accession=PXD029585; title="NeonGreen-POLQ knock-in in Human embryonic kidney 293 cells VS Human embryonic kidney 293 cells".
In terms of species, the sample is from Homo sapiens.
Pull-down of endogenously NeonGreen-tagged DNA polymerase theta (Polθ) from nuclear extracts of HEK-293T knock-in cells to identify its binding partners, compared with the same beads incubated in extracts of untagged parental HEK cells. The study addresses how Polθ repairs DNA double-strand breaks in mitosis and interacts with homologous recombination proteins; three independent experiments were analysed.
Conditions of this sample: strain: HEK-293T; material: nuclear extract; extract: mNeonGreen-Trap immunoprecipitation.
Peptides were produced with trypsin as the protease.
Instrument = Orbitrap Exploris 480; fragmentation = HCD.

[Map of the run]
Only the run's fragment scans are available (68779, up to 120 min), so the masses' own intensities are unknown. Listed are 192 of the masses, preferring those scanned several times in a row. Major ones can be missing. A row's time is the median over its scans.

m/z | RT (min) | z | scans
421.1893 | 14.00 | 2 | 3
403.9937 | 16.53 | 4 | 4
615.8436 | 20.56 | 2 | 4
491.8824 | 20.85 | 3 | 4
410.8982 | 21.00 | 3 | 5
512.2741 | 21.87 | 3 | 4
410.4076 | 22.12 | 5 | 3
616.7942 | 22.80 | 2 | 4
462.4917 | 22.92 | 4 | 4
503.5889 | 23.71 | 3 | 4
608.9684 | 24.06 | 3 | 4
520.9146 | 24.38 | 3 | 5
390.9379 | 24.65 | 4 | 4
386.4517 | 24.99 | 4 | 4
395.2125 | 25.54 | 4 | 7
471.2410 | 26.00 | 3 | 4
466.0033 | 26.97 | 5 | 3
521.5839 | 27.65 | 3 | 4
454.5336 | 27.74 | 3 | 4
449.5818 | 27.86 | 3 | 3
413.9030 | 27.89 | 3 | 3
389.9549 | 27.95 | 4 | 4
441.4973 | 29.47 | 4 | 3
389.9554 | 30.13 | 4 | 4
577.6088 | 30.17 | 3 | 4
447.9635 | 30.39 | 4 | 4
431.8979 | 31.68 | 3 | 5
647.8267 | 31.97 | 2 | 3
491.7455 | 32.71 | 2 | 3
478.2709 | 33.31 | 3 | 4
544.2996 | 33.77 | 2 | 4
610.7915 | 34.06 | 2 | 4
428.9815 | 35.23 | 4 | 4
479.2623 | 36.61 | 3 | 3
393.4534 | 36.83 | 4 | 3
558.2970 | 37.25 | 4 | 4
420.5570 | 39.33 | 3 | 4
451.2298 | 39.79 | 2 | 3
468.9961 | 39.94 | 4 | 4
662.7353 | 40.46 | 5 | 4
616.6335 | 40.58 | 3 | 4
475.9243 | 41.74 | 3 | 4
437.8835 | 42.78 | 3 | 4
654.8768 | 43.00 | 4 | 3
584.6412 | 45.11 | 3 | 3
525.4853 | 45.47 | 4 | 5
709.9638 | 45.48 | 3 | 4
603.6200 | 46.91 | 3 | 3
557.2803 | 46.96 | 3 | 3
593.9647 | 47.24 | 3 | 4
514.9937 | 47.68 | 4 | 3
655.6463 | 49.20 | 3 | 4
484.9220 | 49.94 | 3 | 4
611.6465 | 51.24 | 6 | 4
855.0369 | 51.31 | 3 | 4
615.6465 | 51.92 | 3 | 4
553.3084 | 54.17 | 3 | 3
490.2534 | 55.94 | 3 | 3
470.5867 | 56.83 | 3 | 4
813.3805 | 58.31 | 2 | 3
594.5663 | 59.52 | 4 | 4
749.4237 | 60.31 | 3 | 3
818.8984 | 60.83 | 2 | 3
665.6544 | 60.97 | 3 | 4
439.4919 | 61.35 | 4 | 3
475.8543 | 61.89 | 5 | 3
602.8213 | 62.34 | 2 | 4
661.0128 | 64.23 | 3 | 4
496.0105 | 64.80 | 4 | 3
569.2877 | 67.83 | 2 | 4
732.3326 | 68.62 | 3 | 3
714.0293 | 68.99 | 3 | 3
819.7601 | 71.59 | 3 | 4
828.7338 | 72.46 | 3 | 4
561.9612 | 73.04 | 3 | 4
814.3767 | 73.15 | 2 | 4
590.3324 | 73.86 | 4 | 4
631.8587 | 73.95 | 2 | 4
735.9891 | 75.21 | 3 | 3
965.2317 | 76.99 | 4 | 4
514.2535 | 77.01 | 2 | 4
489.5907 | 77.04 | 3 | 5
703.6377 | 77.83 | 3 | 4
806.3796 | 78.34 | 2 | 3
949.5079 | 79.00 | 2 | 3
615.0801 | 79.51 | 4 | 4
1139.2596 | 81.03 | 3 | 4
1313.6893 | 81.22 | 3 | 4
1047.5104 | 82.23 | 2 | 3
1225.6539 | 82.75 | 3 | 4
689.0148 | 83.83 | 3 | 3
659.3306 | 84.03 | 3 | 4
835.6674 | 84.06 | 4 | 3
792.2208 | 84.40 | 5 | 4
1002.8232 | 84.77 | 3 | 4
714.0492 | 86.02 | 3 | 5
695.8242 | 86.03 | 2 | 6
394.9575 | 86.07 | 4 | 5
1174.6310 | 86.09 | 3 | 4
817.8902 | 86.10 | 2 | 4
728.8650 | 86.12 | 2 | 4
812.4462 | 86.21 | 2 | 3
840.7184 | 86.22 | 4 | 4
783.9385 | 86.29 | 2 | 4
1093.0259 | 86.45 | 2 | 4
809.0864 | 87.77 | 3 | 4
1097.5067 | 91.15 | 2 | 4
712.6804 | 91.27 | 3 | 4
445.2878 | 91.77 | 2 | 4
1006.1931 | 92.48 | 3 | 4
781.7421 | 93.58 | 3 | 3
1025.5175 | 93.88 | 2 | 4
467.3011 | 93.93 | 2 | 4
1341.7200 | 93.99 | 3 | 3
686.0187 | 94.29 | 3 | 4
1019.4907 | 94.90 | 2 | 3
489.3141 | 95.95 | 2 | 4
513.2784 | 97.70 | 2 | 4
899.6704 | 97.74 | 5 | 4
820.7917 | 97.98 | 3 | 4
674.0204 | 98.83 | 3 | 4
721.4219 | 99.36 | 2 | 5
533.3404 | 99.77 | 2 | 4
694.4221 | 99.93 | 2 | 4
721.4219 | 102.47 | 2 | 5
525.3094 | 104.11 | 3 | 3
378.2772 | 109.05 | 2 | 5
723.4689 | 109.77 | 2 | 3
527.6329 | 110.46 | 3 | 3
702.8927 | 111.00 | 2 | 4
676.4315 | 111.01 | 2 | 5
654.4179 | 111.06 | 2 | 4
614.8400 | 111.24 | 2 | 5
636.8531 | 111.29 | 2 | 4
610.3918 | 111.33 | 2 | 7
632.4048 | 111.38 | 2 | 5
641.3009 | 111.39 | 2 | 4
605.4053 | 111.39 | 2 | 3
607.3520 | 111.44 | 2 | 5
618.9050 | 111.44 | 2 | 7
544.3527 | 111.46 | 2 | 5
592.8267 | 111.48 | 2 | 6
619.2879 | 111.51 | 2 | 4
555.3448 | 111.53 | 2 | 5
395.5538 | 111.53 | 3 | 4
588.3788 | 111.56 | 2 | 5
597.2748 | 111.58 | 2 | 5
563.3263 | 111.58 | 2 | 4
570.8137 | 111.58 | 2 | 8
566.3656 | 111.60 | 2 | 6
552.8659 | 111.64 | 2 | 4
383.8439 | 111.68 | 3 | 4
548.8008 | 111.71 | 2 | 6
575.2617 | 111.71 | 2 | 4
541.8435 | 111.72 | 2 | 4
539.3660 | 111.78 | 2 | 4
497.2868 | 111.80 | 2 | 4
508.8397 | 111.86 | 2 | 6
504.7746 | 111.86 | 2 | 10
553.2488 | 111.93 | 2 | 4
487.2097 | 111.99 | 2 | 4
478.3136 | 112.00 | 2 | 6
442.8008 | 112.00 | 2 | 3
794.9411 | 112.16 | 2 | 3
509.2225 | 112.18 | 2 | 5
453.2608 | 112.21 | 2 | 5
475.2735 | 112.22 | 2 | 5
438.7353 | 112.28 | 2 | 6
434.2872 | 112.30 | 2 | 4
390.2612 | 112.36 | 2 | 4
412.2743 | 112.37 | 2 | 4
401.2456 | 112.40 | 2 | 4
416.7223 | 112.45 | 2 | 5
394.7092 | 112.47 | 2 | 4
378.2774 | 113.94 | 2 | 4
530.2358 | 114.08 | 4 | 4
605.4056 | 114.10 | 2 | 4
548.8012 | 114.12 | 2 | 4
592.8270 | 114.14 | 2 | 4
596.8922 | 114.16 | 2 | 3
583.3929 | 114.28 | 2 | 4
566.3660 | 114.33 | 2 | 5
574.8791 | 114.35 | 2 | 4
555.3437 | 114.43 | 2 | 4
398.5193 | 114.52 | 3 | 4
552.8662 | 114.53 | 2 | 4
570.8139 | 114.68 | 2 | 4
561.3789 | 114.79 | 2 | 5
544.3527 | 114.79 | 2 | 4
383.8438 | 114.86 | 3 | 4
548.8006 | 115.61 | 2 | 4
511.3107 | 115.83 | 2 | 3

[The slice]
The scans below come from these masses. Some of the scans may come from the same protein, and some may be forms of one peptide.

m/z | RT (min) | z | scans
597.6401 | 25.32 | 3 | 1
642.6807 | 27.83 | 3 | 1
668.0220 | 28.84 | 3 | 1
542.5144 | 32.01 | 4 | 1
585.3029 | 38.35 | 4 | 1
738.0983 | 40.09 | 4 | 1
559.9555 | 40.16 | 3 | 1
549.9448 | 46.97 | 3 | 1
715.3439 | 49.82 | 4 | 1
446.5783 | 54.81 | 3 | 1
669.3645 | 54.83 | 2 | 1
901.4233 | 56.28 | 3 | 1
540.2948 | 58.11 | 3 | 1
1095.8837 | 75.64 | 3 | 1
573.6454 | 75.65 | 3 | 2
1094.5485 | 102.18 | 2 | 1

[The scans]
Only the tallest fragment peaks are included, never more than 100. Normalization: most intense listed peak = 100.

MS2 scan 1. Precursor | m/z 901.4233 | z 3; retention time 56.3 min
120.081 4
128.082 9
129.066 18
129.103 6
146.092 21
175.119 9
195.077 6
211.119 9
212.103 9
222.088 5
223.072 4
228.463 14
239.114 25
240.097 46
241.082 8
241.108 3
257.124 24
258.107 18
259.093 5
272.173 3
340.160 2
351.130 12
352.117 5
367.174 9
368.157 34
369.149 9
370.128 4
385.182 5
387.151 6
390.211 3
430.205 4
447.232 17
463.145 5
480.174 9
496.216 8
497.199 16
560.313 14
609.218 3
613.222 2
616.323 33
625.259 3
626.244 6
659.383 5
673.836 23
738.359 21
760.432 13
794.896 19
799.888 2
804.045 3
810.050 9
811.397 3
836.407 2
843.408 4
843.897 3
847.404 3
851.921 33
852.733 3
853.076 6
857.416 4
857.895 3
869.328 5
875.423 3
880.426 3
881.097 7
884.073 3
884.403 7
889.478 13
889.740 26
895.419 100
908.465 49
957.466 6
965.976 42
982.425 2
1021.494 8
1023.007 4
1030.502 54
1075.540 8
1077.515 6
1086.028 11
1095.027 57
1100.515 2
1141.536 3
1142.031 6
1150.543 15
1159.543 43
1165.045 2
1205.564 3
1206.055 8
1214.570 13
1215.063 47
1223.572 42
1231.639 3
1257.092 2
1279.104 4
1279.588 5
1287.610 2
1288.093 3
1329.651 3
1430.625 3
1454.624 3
Fragment annotation:
y1	175.119
b2-H2O	239.114
b2-NH3	240.097
internal EE-H2O	241.082
b2	257.124
internal QE	258.107
internal EE	259.093
b3-H2O	367.174
b3-NH3	368.157
b3	385.182
internal QEE	387.151
y4	390.211
y5-NH3	430.205
y5	447.232
b4-H2O	496.216
b4-NH3	497.199
y6	560.313
y12²⁺	616.323
b5-H2O	625.259
b5-NH3	626.244
y7	659.383
y13²⁺	673.836
y14²⁺	738.359
y8	760.432
y15²⁺	794.896
y16-NH3²⁺	843.408
y16²⁺	851.921
b7-H2O	869.328
y9	889.478
precursor-H2O³⁺	895.419
y17²⁺	908.465
y18-NH3²⁺	957.466
y18²⁺	965.976
y19-H2O²⁺	1021.494
y19²⁺	1030.502
y11	1075.540
y20²⁺	1095.027
y21-H2O²⁺	1150.543
y21²⁺	1159.543
y22-H2O²⁺	1214.570
y22-NH3²⁺	1215.063
y22²⁺	1223.572
y12	1231.639
y23²⁺	1287.610
y13-NH3	1329.651
Candidate peptides: {"QQQEEEDLNLEDRGEETVLGGGTR": "high"}
From: G patch domain-containing protein 4 (GPATCH4, Q5T3I0)

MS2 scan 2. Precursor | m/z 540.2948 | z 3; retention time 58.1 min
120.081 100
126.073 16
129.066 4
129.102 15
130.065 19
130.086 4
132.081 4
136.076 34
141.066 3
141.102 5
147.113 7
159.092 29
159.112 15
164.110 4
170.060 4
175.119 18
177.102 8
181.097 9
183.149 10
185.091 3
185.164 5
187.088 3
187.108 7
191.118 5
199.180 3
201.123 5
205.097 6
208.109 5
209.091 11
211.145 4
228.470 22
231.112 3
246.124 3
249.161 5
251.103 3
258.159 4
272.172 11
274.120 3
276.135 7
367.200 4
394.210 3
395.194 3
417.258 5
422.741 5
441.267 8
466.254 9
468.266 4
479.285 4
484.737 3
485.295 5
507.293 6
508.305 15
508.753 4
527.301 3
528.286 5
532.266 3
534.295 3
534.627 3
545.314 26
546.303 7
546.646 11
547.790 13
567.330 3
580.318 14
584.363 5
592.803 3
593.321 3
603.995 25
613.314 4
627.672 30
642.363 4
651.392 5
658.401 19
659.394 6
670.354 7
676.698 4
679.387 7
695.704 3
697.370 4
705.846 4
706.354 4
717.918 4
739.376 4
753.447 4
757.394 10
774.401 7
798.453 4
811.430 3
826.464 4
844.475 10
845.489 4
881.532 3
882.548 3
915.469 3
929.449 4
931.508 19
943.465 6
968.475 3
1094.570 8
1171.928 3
Fragment annotation:
imm(Y)	136.076
imm(W)	159.092
y1	175.119
b2-H2O	208.109
b2-NH3	209.091
b4-H2O	394.210
b4-NH3	395.194
y3	417.258
y6²⁺	422.741
y7²⁺	466.254
b5-H2O	507.293
y4-H2O	527.301
y4-NH3	528.286
precursor-H2O³⁺	534.295
precursor-H2O³⁺ 13C	534.627
y4	545.314
y8²⁺	547.790
y5	658.401
b6-H2O	670.354
b7-H2O	757.394
y6	844.475
y7	931.508
b8-H2O	943.465
y8	1094.570
Candidate peptides: {"QPSVIYSWIQNKR": "high"}
From: Nucleoporin NDC1 (NDC1, Q9BTX1)
Likely co-fragmented peptide: AGFAGDDAPRAVFPSIVGRPR (4+, m/z 539.79): b2 129.066, y2 272.172, b3 276.135, y4 485.295, y5 584.363, y8 881.532

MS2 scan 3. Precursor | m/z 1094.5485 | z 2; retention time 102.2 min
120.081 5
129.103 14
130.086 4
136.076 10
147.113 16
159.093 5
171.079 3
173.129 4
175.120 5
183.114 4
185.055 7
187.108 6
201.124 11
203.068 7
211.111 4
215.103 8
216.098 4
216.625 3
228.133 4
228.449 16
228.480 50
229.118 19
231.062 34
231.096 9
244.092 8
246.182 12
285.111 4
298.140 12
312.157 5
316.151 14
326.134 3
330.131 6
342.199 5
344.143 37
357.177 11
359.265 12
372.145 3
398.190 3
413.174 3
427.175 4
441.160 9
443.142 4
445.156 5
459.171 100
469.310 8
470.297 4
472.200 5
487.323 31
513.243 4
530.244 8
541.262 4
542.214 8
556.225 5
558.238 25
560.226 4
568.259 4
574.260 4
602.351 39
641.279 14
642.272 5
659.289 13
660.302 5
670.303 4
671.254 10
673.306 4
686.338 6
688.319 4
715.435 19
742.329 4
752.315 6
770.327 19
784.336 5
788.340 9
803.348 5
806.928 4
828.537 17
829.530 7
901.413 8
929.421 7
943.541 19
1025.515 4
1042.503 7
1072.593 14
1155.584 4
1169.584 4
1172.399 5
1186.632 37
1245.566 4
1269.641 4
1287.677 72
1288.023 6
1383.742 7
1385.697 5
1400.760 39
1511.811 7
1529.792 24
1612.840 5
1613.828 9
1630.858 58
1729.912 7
Fragment annotation:
y1-H2O	129.103
y1-NH3	130.086
y1	147.113
internal VT-CO	173.129
internal VT-H2O	183.114
internal DV-CO	187.108
internal VT	201.124
a2	203.068
internal DV	215.103
internal TN	216.098
internal DL	229.118
b2	231.062
internal TE	231.096
internal NE	244.092
y2	246.182
a3	316.151
b3-H2O	326.134
b3	344.143
internal LDQ	357.177
y3	359.265
b4-H2O	441.160
b4	459.171
y4-H2O	469.310
y4-NH3	470.297
y4	487.323
a5	530.244
b5	558.238
y5	602.351
b6-H2O	641.279
b6	659.289
y6	715.435
b7-H2O	770.327
b7	788.340
y14-H2O²⁺	806.928
b8	901.413
y8	943.541
y9	1072.593
y10	1186.632
b11	1245.566
y11	1287.677
y12-NH3	1383.742
y12	1400.760
y13-H2O	1511.811
y13	1529.792
y14-H2O	1612.840
y14-NH3	1613.828
y14	1630.858
y15	1729.912
Candidate peptides: {"DDLDVTELTNEDLLDQLVK": "high"}
From: Lamina-associated polypeptide 2, isoforms beta/gamma (TMPO, P42167)

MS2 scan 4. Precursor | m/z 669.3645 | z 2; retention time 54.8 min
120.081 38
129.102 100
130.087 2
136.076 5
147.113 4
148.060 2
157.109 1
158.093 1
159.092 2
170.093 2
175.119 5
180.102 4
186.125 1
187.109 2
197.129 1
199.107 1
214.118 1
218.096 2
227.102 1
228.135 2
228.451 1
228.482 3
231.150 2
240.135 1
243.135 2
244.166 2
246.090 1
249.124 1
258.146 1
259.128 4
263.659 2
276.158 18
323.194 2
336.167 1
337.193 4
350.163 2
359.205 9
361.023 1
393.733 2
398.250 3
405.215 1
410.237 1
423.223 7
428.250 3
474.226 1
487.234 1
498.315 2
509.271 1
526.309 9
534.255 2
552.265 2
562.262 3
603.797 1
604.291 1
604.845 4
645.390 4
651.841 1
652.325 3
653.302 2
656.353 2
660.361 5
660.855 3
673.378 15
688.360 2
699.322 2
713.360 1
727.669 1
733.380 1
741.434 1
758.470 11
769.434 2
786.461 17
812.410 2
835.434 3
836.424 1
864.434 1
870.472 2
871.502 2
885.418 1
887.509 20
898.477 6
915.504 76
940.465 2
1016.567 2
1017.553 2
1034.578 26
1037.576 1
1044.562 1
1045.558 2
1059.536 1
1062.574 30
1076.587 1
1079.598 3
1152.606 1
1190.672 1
Fragment annotation:
imm(F)	120.081
y1	148.060
internal LE	243.135
y2-H2O	258.146
y2-NH3	259.128
y2	276.158
b5²⁺	337.193
b6²⁺	393.733
b3	398.250
y3-H2O	405.215
y3	423.223
a4	498.315
b4	526.309
y4-H2O	534.255
y4	552.265
b5-NH3	656.353
precursor-H2O²⁺	660.361
precursor-NH3²⁺	660.855
b5	673.378
a6	758.470
b6-NH3	769.434
b6	786.461
y6	812.410
a7	887.509
b7-NH3	898.477
b7	915.504
a8	1034.578
b8-H2O	1044.562
b8	1062.574
b9	1190.672
Candidate peptides: {"RLQQFLEFKE": "high"}
From: Nucleoporin NDC1 (NDC1, Q9BTX1)

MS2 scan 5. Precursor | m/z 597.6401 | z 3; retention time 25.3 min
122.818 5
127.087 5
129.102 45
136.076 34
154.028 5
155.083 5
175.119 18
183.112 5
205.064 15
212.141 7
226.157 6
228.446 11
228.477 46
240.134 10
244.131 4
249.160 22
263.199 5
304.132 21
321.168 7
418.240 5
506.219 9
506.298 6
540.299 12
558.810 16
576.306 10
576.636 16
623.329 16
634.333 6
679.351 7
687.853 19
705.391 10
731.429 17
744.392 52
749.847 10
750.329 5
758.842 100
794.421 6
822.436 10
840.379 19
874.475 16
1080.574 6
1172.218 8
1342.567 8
Fragment annotation:
y1	175.119
b2	205.064
b3-CH4SO	240.134
internal GSV	244.131
b3	304.132
y4	418.240
y12²⁺	558.810
precursor-CH4SO³⁺	576.306
precursor-CH4SO³⁺ 13C	576.636
y13²⁺	623.329
y14²⁺	687.853
y15²⁺	744.392
y17²⁺	822.436
y9	874.475
Candidate peptides: {"M[Oxidation]GVLEEGGKGKEAAGSVR": "high"}
From: G patch domain-containing protein 4 (GPATCH4, Q5T3I0)

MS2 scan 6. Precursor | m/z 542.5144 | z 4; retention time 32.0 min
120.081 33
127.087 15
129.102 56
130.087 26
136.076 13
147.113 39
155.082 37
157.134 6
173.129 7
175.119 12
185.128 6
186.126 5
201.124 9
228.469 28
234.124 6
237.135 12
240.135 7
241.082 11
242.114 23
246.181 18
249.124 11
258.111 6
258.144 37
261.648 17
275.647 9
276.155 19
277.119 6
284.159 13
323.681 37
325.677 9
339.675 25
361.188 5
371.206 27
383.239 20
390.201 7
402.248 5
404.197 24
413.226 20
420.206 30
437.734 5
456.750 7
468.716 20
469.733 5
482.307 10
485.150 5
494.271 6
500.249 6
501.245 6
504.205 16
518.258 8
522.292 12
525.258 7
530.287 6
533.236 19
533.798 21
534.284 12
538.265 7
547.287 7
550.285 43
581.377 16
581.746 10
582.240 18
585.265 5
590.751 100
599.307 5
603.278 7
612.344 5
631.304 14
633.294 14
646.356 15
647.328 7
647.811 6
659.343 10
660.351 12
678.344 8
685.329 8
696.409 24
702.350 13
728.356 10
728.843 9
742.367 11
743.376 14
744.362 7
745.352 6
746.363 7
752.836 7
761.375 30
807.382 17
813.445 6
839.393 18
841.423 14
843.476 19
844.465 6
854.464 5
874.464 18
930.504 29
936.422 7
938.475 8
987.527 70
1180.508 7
Fragment annotation:
y1-H2O	129.102
y1-NH3	130.087
y1	147.113
y2-H2O	258.144
b4²⁺	275.647
y2	276.155
y5²⁺	323.681
b5²⁺	339.675
internal DVR	371.206
b6²⁺	404.197
b3	413.226
y7²⁺	437.734
b7²⁺	468.716
y8²⁺	494.271
internal VRDE	500.249
a4	522.292
b8²⁺	533.236
precursor-NH3⁴⁺	538.265
y4	547.287
b4	550.285
b9-H2O²⁺	581.746
b9-NH3²⁺	582.240
b9²⁺	590.751
b15³⁺	631.304
y5	646.356
b5	678.344
y6-H2O	743.376
y6-NH3	744.362
y12²⁺	745.352
b12-NH3²⁺	752.836
y6	761.375
b6	807.382
y7	874.464
b7	936.422
y8	987.527
b9	1180.508
Candidate peptides: {"RQQHQEEEDILDVRDEK": "high"}
From: G patch domain-containing protein 4 (GPATCH4, Q5T3I0)

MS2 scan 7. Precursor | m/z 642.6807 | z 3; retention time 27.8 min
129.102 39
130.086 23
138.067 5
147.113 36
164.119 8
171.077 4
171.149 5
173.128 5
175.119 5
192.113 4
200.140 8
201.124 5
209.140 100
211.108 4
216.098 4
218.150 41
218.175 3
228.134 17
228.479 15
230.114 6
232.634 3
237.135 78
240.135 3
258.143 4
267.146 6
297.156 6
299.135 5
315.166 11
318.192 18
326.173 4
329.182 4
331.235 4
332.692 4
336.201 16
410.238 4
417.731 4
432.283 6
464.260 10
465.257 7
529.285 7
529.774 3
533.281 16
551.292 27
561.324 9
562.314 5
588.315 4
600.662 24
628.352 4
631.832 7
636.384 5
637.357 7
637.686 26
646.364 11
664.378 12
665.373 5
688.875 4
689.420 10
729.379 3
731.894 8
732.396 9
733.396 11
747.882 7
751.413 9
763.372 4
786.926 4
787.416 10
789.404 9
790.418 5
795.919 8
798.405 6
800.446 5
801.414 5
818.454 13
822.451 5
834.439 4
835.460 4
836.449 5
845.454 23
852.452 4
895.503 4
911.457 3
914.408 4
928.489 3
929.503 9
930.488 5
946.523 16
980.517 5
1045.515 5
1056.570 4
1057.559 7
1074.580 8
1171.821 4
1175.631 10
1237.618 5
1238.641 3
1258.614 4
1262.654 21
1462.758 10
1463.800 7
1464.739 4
Fragment annotation:
y1-H2O	129.102
y1-NH3	130.086
y1	147.113
y2-H2O	200.140
y2-NH3	201.124
a2	209.140
internal QS	216.098
y2	218.150
internal VQ	228.134
internal TQ	230.114
b4²⁺	232.634
b2	237.135
internal EK-H2O	240.135
internal EK	258.143
b5-H2O²⁺	267.146
internal VQS-H2O	297.156
internal VQS	315.166
b3-H2O	318.192
internal QSI	329.182
y3	331.235
b6²⁺	332.692
b3	336.201
b8-H2O²⁺	417.731
y4	432.283
b4	464.260
y8-NH3²⁺	465.257
y9-NH3²⁺	529.285
b5-H2O	533.281
b5	551.292
y5	561.324
y10²⁺	588.315
y11²⁺	631.832
a6	636.384
b6-H2O	646.364
b6	664.378
y6	689.420
y13²⁺	731.894
y13²⁺ 13C	732.396
b7-H2O	733.396
b13²⁺	747.882
b7	751.413
y14-NH3²⁺	787.416
b14-H2O²⁺	789.404
y14²⁺	795.919
b14²⁺	798.405
y7-H2O	800.446
y7	818.454
b8-H2O	834.439
y15-H2O²⁺	836.449
y15²⁺	845.454
b8	852.452
y8-NH3	929.503
y8	946.523
b9	980.517
y9-H2O	1056.570
y9-NH3	1057.559
y9	1074.580
y10	1175.631
b11	1237.618
y11	1262.654
y13	1462.758
Candidate peptides: {"HVVQSISTQQEKETIAK": "high"}
From: ATP synthase peripheral stalk subunit b, mitochondrial (ATP5PB, P24539)

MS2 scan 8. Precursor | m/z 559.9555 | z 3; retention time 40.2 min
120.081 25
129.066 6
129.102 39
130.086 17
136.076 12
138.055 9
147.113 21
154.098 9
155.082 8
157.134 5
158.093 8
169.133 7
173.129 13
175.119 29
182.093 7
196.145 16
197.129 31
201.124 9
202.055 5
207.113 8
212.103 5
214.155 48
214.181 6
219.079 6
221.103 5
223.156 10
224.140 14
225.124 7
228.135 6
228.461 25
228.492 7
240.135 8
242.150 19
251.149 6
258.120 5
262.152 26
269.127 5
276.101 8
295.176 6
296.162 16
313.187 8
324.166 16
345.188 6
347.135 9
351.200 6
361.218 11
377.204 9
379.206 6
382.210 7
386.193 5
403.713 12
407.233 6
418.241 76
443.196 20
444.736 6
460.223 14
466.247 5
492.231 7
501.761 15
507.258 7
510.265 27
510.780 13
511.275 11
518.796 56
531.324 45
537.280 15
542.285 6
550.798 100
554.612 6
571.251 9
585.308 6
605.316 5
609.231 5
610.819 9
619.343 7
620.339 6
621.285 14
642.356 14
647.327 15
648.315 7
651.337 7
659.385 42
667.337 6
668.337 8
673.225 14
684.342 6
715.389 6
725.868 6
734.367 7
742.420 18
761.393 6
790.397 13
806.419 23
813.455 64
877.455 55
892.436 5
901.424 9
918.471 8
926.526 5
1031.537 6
Fragment annotation:
y1-H2O	129.102
y1-NH3	130.086
y1	147.113
b2-H2O	182.093
b3	269.127
b6²⁺	324.166
y3	377.204
b4	382.210
b8²⁺	444.736
y4	492.231
b9²⁺	501.761
b5	510.265
b10²⁺	537.280
b11-NH3²⁺	585.308
y5	605.316
b6	647.327
b12²⁺	651.337
y7	790.397
y8-NH3	901.424
y9	1031.537
Candidate peptides: {"QAS[Dehydrated]IQHIQNAIDTEK": "very low"}
From: ATP synthase peripheral stalk subunit b, mitochondrial (ATP5PB, P24539), if the peptide is right

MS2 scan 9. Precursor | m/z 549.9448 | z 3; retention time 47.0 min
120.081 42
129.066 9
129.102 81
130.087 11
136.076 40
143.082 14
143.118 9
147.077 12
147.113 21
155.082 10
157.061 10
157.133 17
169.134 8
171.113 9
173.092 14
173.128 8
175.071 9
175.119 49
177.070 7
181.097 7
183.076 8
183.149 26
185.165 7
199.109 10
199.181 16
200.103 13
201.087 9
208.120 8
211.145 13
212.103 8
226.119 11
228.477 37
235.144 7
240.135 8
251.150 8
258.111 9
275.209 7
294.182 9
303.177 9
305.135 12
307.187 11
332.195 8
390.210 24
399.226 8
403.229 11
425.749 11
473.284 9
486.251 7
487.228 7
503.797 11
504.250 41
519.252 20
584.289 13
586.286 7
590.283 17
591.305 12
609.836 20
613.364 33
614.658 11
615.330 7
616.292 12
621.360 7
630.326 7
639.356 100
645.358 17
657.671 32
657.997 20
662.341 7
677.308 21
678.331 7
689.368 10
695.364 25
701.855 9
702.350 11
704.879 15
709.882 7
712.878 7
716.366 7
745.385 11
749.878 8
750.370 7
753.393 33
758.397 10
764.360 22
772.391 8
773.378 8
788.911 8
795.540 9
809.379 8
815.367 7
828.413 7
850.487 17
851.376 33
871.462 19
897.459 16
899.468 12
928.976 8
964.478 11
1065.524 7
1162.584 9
Fragment annotation:
a2	147.077
b2-H2O	157.061
b2	175.071
y1	175.119
b3-H2O	258.111
y3	390.210
b5	486.251
y4	519.252
y5	590.283
y13-NH3²⁺	678.331
y7	764.360
y15-NH3²⁺	772.391
y8	851.376
y9	964.478
y10	1065.524
y11	1162.584
Candidate peptides: {"SSTPLPTISSSAENTR": "high"}
From: Lamina-associated polypeptide 2, isoforms beta/gamma (TMPO, P42167)

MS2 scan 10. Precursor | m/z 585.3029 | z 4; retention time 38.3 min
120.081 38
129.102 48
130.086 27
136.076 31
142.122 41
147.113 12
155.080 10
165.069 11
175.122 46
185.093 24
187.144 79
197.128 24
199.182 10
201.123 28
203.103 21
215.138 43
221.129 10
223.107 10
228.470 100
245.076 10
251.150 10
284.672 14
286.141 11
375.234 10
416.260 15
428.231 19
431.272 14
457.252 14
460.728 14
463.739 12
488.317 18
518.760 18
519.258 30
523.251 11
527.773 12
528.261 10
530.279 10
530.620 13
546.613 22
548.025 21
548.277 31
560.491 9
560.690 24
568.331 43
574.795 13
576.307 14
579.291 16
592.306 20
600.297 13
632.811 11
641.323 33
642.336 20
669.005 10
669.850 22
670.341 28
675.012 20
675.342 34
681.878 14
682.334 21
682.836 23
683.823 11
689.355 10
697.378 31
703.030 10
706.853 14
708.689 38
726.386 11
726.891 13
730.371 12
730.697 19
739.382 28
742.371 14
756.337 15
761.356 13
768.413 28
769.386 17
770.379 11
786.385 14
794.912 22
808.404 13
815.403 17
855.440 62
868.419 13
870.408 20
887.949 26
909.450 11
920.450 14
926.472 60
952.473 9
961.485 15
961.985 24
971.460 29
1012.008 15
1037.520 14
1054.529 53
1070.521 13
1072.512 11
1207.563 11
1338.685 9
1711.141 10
Fragment annotation:
imm(F)	120.081
y1	175.122
internal TT-H2O	185.093
a2	187.144
b2-H2O	197.128
internal TT	203.103
b2	215.138
internal HL	251.150
y4²⁺	284.672
y7²⁺	428.231
y3	431.272
y8²⁺	463.739
y9-H2O²⁺	518.760
y9-NH3²⁺	519.258
y9²⁺	527.773
y14³⁺	530.279
y4	568.331
y16³⁺	592.306
y17³⁺	641.323
y12²⁺	669.850
y18³⁺	675.012
y18³⁺ 13C	675.342
y5	697.378
b13²⁺	706.853
y19³⁺	708.689
y13²⁺	726.386
y13²⁺ 13C	726.891
b14²⁺	742.371
y6	768.413
y14²⁺	794.912
y7	855.440
y16²⁺	887.949
y8-NH3	909.450
y8	926.472
y17-H2O²⁺	952.473
y17²⁺	961.485
y17²⁺ 13C	961.985
y18²⁺	1012.008
y9-NH3	1037.520
y9	1054.529
y12	1338.685
Candidate peptides: {"ITTTFGEHLNAVQASAEHQKR": "high"}
From: Nucleoporin NDC1 (NDC1, Q9BTX1)

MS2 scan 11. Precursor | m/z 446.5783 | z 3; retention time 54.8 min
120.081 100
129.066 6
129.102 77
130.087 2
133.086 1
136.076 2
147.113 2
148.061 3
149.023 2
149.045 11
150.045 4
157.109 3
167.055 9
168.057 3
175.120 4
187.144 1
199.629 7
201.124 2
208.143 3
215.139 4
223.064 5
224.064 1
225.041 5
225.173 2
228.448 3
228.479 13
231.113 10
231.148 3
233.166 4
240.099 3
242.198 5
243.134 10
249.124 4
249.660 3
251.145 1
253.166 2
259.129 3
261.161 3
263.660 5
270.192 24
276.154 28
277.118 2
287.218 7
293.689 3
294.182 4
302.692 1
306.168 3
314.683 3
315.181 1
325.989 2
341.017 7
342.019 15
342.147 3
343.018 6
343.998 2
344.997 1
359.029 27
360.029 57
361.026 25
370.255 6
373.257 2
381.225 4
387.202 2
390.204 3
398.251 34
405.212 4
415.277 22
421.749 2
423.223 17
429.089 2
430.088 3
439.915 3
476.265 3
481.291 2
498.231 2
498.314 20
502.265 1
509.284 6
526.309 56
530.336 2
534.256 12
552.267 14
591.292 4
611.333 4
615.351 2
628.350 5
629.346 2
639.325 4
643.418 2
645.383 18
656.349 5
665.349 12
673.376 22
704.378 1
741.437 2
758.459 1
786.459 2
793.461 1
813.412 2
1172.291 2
Same neutral mass as scan 4, in a different charge state and at about the same time. Recurring here: scan 4's b3, b4, b5, b6, y1, y2, y3 and y4.
Fragment annotation:
imm(F)	120.081
y1	148.061
b3²⁺	199.629
internal LE-CO	215.139
internal FL-CO	233.166
a2	242.198
internal LE	243.134
internal EF-CO	249.124
b2-NH3	253.166
y2-NH3	259.129
internal FL	261.161
b4²⁺	263.660
b2	270.192
y2	276.154
internal EF	277.118
a3	370.255
b3-NH3	381.225
internal FLE	390.204
b3	398.251
y3-H2O	405.212
y3	423.223
a4	498.314
b4-NH3	509.284
b4	526.309
y4-H2O	534.256
y4	552.267
a5	645.383
b5-NH3	656.349
y5	665.349
b5	673.376
b6	786.459
Candidate peptides: {"RLQQFLEFKE": "high"}
From: Nucleoporin NDC1 (NDC1, Q9BTX1)

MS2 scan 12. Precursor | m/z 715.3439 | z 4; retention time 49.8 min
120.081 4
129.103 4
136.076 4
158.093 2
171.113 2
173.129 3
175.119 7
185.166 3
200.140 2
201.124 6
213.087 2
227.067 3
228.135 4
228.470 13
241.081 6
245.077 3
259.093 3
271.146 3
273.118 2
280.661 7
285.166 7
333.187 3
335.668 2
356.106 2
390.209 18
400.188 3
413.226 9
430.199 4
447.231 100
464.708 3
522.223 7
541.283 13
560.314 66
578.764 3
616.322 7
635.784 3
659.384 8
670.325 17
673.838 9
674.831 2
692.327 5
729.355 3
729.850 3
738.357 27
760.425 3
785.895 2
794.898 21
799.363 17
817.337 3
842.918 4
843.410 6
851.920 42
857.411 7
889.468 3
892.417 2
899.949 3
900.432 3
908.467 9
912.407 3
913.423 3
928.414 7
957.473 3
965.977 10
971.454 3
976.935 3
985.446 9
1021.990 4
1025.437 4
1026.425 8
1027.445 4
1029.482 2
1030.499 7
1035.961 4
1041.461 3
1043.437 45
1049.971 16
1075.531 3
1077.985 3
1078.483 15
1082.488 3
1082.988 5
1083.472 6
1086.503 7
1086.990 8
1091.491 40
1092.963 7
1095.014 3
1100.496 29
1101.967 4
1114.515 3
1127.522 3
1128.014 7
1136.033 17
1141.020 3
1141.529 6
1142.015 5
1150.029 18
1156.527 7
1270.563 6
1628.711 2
Relative to scan 1, the neutral mass is about 156.10 Da heavier. Shared peaks include scan 1's y13²⁺, y14²⁺, y15²⁺, y16²⁺, y17²⁺, y18²⁺, y19²⁺ and y20²⁺. Shifted by that mass: that scan's b2 to 413.226 (b3 here), b3 to 541.283 (b4 here).
Fragment annotation:
y1-NH3	158.093
internal LG	171.113
internal TV-CO	173.129
y1	175.119
internal LN-CO	200.140
internal TV	201.124
internal ED-H2O	227.067
internal LN	228.135
internal EE-H2O	241.081
internal ED	245.077
internal EE	259.093
b4²⁺	271.146
internal GGGT	273.118
y6²⁺	280.661
b2	285.166
y3	333.187
b5²⁺	335.668
y4	390.209
b6²⁺	400.188
b3	413.226
y5-NH3	430.199
y5	447.231
b7²⁺	464.708
b8²⁺	522.223
b4	541.283
y6	560.314
b9²⁺	578.764
y12²⁺	616.322
b10²⁺	635.784
y7	659.384
b5	670.325
y13²⁺	673.838
b11²⁺	692.327
y14-H2O²⁺	729.355
y14-NH3²⁺	729.850
y14²⁺	738.357
y8	760.425
y15-H2O²⁺	785.895
y15²⁺	794.898
b6	799.363
y16-H2O²⁺	842.918
y16-NH3²⁺	843.410
y16²⁺	851.920
y9	889.468
b14²⁺	892.417
y17-NH3²⁺	899.949
y17²⁺	908.467
b15-NH3²⁺	912.407
b7	928.414
y18-NH3²⁺	957.473
y18²⁺	965.977
b16-NH3²⁺	976.935
b16²⁺	985.446
y19-NH3²⁺	1021.990
b8-H2O	1025.437
b8-NH3	1026.425
y19²⁺	1030.499
b17-NH3²⁺	1041.461
b8	1043.437
b17²⁺	1049.971
y11	1075.531
y20-NH3²⁺	1086.503
b18-H2O²⁺	1091.491
y20²⁺	1095.014
b18²⁺	1100.496
b19-H2O²⁺	1141.020
b19-H2O²⁺ 13C	1141.529
b19²⁺	1150.029
b9	1156.527
b10	1270.563
Candidate peptides: {"RQQQEEEDLNLEDRGEETVLGGGTR": "high"}
From: G patch domain-containing protein 4 (GPATCH4, Q5T3I0)

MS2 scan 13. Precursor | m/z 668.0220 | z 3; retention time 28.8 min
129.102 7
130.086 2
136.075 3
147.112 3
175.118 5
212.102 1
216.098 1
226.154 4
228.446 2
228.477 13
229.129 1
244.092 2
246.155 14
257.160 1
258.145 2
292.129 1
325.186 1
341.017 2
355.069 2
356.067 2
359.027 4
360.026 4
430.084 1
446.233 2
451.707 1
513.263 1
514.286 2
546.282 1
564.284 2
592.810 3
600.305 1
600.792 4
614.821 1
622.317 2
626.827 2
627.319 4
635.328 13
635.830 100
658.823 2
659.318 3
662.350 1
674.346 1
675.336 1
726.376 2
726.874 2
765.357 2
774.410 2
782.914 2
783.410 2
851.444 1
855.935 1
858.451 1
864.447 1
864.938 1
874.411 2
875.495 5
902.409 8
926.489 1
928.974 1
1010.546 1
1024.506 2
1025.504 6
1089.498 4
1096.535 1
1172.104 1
Fragment annotation:
y1-H2O	129.102
y1-NH3	130.086
imm(Y)	136.075
y1	147.112
y2-H2O	257.160
y2-NH3	258.145
b7²⁺	451.707
b9²⁺	564.284
precursor-NH3³⁺	662.350
b12²⁺	726.376
b12²⁺ 13C	726.874
b6	765.357
b13-NH3²⁺	774.410
b13²⁺	782.914
b13²⁺ 13C	783.410
b14-NH3²⁺	855.935
b14²⁺	864.447
a7	874.411
y7	875.495
b7	902.409
Candidate peptides: {"ETTRYNHPKPNLLYQK": "fairly high"}
From: G patch domain-containing protein 4 (GPATCH4, Q5T3I0)

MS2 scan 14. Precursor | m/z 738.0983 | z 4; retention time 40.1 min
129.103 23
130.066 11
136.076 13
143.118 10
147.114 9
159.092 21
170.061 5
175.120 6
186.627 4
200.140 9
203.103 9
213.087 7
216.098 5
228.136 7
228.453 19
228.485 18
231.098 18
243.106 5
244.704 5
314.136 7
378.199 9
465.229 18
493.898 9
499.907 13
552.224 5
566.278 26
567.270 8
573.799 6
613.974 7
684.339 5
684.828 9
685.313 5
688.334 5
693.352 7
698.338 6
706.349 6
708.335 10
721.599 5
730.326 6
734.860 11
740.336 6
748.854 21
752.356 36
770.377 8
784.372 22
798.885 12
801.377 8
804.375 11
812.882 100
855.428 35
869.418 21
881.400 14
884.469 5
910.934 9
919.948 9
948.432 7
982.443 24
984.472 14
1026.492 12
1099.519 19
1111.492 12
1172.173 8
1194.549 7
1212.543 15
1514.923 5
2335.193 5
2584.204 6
Fragment annotation:
y1-H2O	129.103
imm(Y)	136.076
y1	147.114
imm(W)	159.092
internal TE-CO	203.103
internal TE-H2O	213.087
internal QS	216.098
internal TE	231.098
y4	378.199
y5	465.229
y6	566.278
b11²⁺	684.828
b12-NH3²⁺	740.336
b12²⁺	748.854
y7	752.356
b13²⁺	784.372
b14-NH3²⁺	804.375
b14²⁺	812.882
b15²⁺	869.418
y8	881.400
b16-H2O²⁺	910.934
b16²⁺	919.948
y9	982.443
b17²⁺	984.472
b18-NH3²⁺	1026.492
b19²⁺	1099.519
y10	1111.492
y11	1212.543
Candidate peptides: {"[Gln->pyro-Glu]-QRRVEHNQSYSQAGITETEWTSGSSK": "high"}
From: Lamina-associated polypeptide 2, isoforms beta/gamma (TMPO, P42167)

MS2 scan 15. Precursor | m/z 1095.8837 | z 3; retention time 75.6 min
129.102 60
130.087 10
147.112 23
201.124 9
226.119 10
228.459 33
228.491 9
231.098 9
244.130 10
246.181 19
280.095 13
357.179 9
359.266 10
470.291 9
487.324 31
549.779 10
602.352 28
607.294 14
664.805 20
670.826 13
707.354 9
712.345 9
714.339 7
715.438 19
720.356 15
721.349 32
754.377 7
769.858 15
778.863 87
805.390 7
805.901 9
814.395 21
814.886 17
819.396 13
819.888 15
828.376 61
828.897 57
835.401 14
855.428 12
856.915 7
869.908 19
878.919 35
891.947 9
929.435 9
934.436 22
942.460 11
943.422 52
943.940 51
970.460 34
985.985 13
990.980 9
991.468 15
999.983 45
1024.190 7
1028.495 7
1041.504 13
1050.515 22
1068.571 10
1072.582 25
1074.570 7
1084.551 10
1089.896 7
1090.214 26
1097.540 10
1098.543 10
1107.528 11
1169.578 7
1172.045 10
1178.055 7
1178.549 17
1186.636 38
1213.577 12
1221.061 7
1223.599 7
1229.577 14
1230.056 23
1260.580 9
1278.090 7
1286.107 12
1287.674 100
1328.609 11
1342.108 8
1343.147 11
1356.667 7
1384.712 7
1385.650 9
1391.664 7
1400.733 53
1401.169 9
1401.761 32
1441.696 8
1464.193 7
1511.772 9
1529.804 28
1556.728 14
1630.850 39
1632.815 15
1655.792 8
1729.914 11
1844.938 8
Compared with scan 3, the neutral mass is about 1097.55 Da heavier. Recurring here: scan 3's y5, y6, y9, y10, y11, y13, y14 and y15. Shifted by that mass: that scan's b2 to 1328.609 (b11 here), b3 to 1441.696 (b12 here), b4 to 1556.728 (b13 here), b5 to 1655.792 (b14 here).
Fragment annotation:
y1-H2O	129.102
y1-NH3	130.087
y1	147.112
internal VT	201.124
internal TE	231.098
internal DK	244.130
y2	246.181
internal LDQ	357.179
y3	359.266
y4-NH3	470.291
y4	487.324
b9²⁺	549.779
y5	602.352
b10²⁺	607.294
b11²⁺	664.805
b12-H2O²⁺	712.345
y6	715.438
b12²⁺	721.349
b13-H2O²⁺	769.858
b13²⁺	778.863
b14-H2O²⁺	819.396
b14-NH3²⁺	819.888
b7	855.428
b15-H2O²⁺	869.908
b15²⁺	878.919
b16-H2O²⁺	934.436
a8	942.460
b8	970.460
b17-H2O²⁺	990.980
b17-NH3²⁺	991.468
b17²⁺	999.983
b18-H2O²⁺	1041.504
b18²⁺	1050.515
y9	1072.582
precursor-H2O³⁺	1089.896
precursor-NH3³⁺	1090.214
b9	1098.543
b19²⁺	1107.528
b20²⁺	1172.045
y10	1186.636
b10	1213.577
b21-NH3²⁺	1221.061
b21²⁺	1229.577
b22²⁺	1286.107
y11	1287.674
b11	1328.609
b24-NH3²⁺	1391.664
b12	1441.696
b25²⁺	1464.193
y13-H2O	1511.772
y13	1529.804
b13	1556.728
y14	1630.850
b14	1655.792
y15	1729.914
y16	1844.938
Candidate peptides: {"TDKPRQEDKDDLDVTELTNEDLLDQLVK": "high"}
From: Lamina-associated polypeptide 2, isoforms beta/gamma (TMPO, P42167)

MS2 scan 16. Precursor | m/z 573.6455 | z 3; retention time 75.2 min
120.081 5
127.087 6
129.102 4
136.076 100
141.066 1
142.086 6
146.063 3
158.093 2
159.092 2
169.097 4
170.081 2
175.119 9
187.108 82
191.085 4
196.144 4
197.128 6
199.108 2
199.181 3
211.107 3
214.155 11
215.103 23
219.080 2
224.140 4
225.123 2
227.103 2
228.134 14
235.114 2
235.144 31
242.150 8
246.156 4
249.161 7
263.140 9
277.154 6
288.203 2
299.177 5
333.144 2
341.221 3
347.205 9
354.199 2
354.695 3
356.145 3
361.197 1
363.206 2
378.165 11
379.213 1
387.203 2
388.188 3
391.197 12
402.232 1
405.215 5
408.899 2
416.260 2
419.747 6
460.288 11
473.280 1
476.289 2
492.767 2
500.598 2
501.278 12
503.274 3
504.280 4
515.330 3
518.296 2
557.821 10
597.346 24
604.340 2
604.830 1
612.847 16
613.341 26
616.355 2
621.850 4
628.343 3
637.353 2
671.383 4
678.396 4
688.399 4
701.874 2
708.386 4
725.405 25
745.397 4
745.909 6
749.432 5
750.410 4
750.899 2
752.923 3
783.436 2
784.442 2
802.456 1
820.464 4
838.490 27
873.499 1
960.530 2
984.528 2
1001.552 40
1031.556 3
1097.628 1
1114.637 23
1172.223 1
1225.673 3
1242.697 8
Fragment annotation:
imm(Y)	136.076
y1-NH3	158.093
y1	175.119
a2	187.108
internal QL-CO	214.155
b2	215.103
internal VQ	228.134
internal VY-CO	235.144
internal QL	242.150
y2	246.156
internal LY-CO	249.161
internal VY	263.140
internal LY	277.154
y5²⁺	299.177
internal VQL	341.221
y3	347.205
y6-H2O²⁺	354.199
y6-NH3²⁺	354.695
y6²⁺	363.206
b3	378.165
internal YVQ	391.197
internal QLY	405.215
y7²⁺	419.747
y4	460.288
y8-NH3²⁺	492.767
y8²⁺	501.278
internal YVQL	504.280
internal QLYL	518.296
y9²⁺	557.821
y5	597.346
y10-H2O²⁺	612.847
y10-NH3²⁺	613.341
y10²⁺	621.850
y11²⁺	671.383
y6	725.405
y12²⁺	752.923
y13²⁺	802.456
y7	838.490
y8-NH3	984.528
y8	1001.552
y9	1114.637
y10-NH3	1225.673
y10	1242.697
Candidate peptides: {"DVYVQLYLQHLTAR": "high"}
From: Lamina-associated polypeptide 2, isoforms beta/gamma (TMPO, P42167)
Likely co-fragmented peptide: MSPEELASKELAAWR (3+, m/z 573.29): b2 219.080, y2 361.197, y4 503.274, y5 616.355, y6 745.397, y7 873.499, y8 960.530, y9 1031.556

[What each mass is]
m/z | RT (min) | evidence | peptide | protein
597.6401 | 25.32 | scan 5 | M[Oxidation]GVLEEGGKGKEAAGSVR | GPATCH4
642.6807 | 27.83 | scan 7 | HVVQSISTQQEKETIAK | ATP5PB
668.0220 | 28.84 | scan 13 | ETTRYNHPKPNLLYQK | GPATCH4
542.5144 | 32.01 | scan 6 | RQQHQEEEDILDVRDEK | GPATCH4
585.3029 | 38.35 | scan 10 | ITTTFGEHLNAVQASAEHQKR | NDC1
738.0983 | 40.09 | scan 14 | [Gln->pyro-Glu]-QRRVEHNQSYSQAGITETEWTSGSSK | TMPO
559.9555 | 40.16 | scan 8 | QAS[Dehydrated]IQHIQNAIDTEK (only a guess) | ATP5PB, if the peptide is right
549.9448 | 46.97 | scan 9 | SSTPLPTISSSAENTR | TMPO
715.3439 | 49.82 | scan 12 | RQQQEEEDLNLEDRGEETVLGGGTR | GPATCH4
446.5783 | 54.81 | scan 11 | RLQQFLEFKE | NDC1
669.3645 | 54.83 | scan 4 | RLQQFLEFKE | NDC1
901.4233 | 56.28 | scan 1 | QQQEEEDLNLEDRGEETVLGGGTR | GPATCH4
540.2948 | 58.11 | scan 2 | QPSVIYSWIQNKR | NDC1
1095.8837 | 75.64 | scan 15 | TDKPRQEDKDDLDVTELTNEDLLDQLVK | TMPO
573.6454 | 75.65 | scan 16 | DVYVQLYLQHLTAR | TMPO
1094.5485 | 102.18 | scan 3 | DDLDVTELTNEDLLDQLVK | TMPO

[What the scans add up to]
- Scans 1, 5, 6, 12 and 13: 5 peptides of G patch domain-containing protein 4 (GPATCH4, Q5T3I0). These scans cover residues 93-108, 303-320, 339-363 and 382-398 of its 446 residues.
- Scans 2, 4, 10 and 11: 3 peptides of Nucleoporin NDC1 (NDC1, Q9BTX1). These scans cover residues 514-526 and 645-674 of its 674 residues.
- Scans 3, 9, 14, 15 and 16: 5 peptides of Lamina-associated polypeptide 2, isoforms beta/gamma (TMPO, P42167). These scans cover residues 35-48, 99-126, 158-173 and 214-239 of its 454 residues.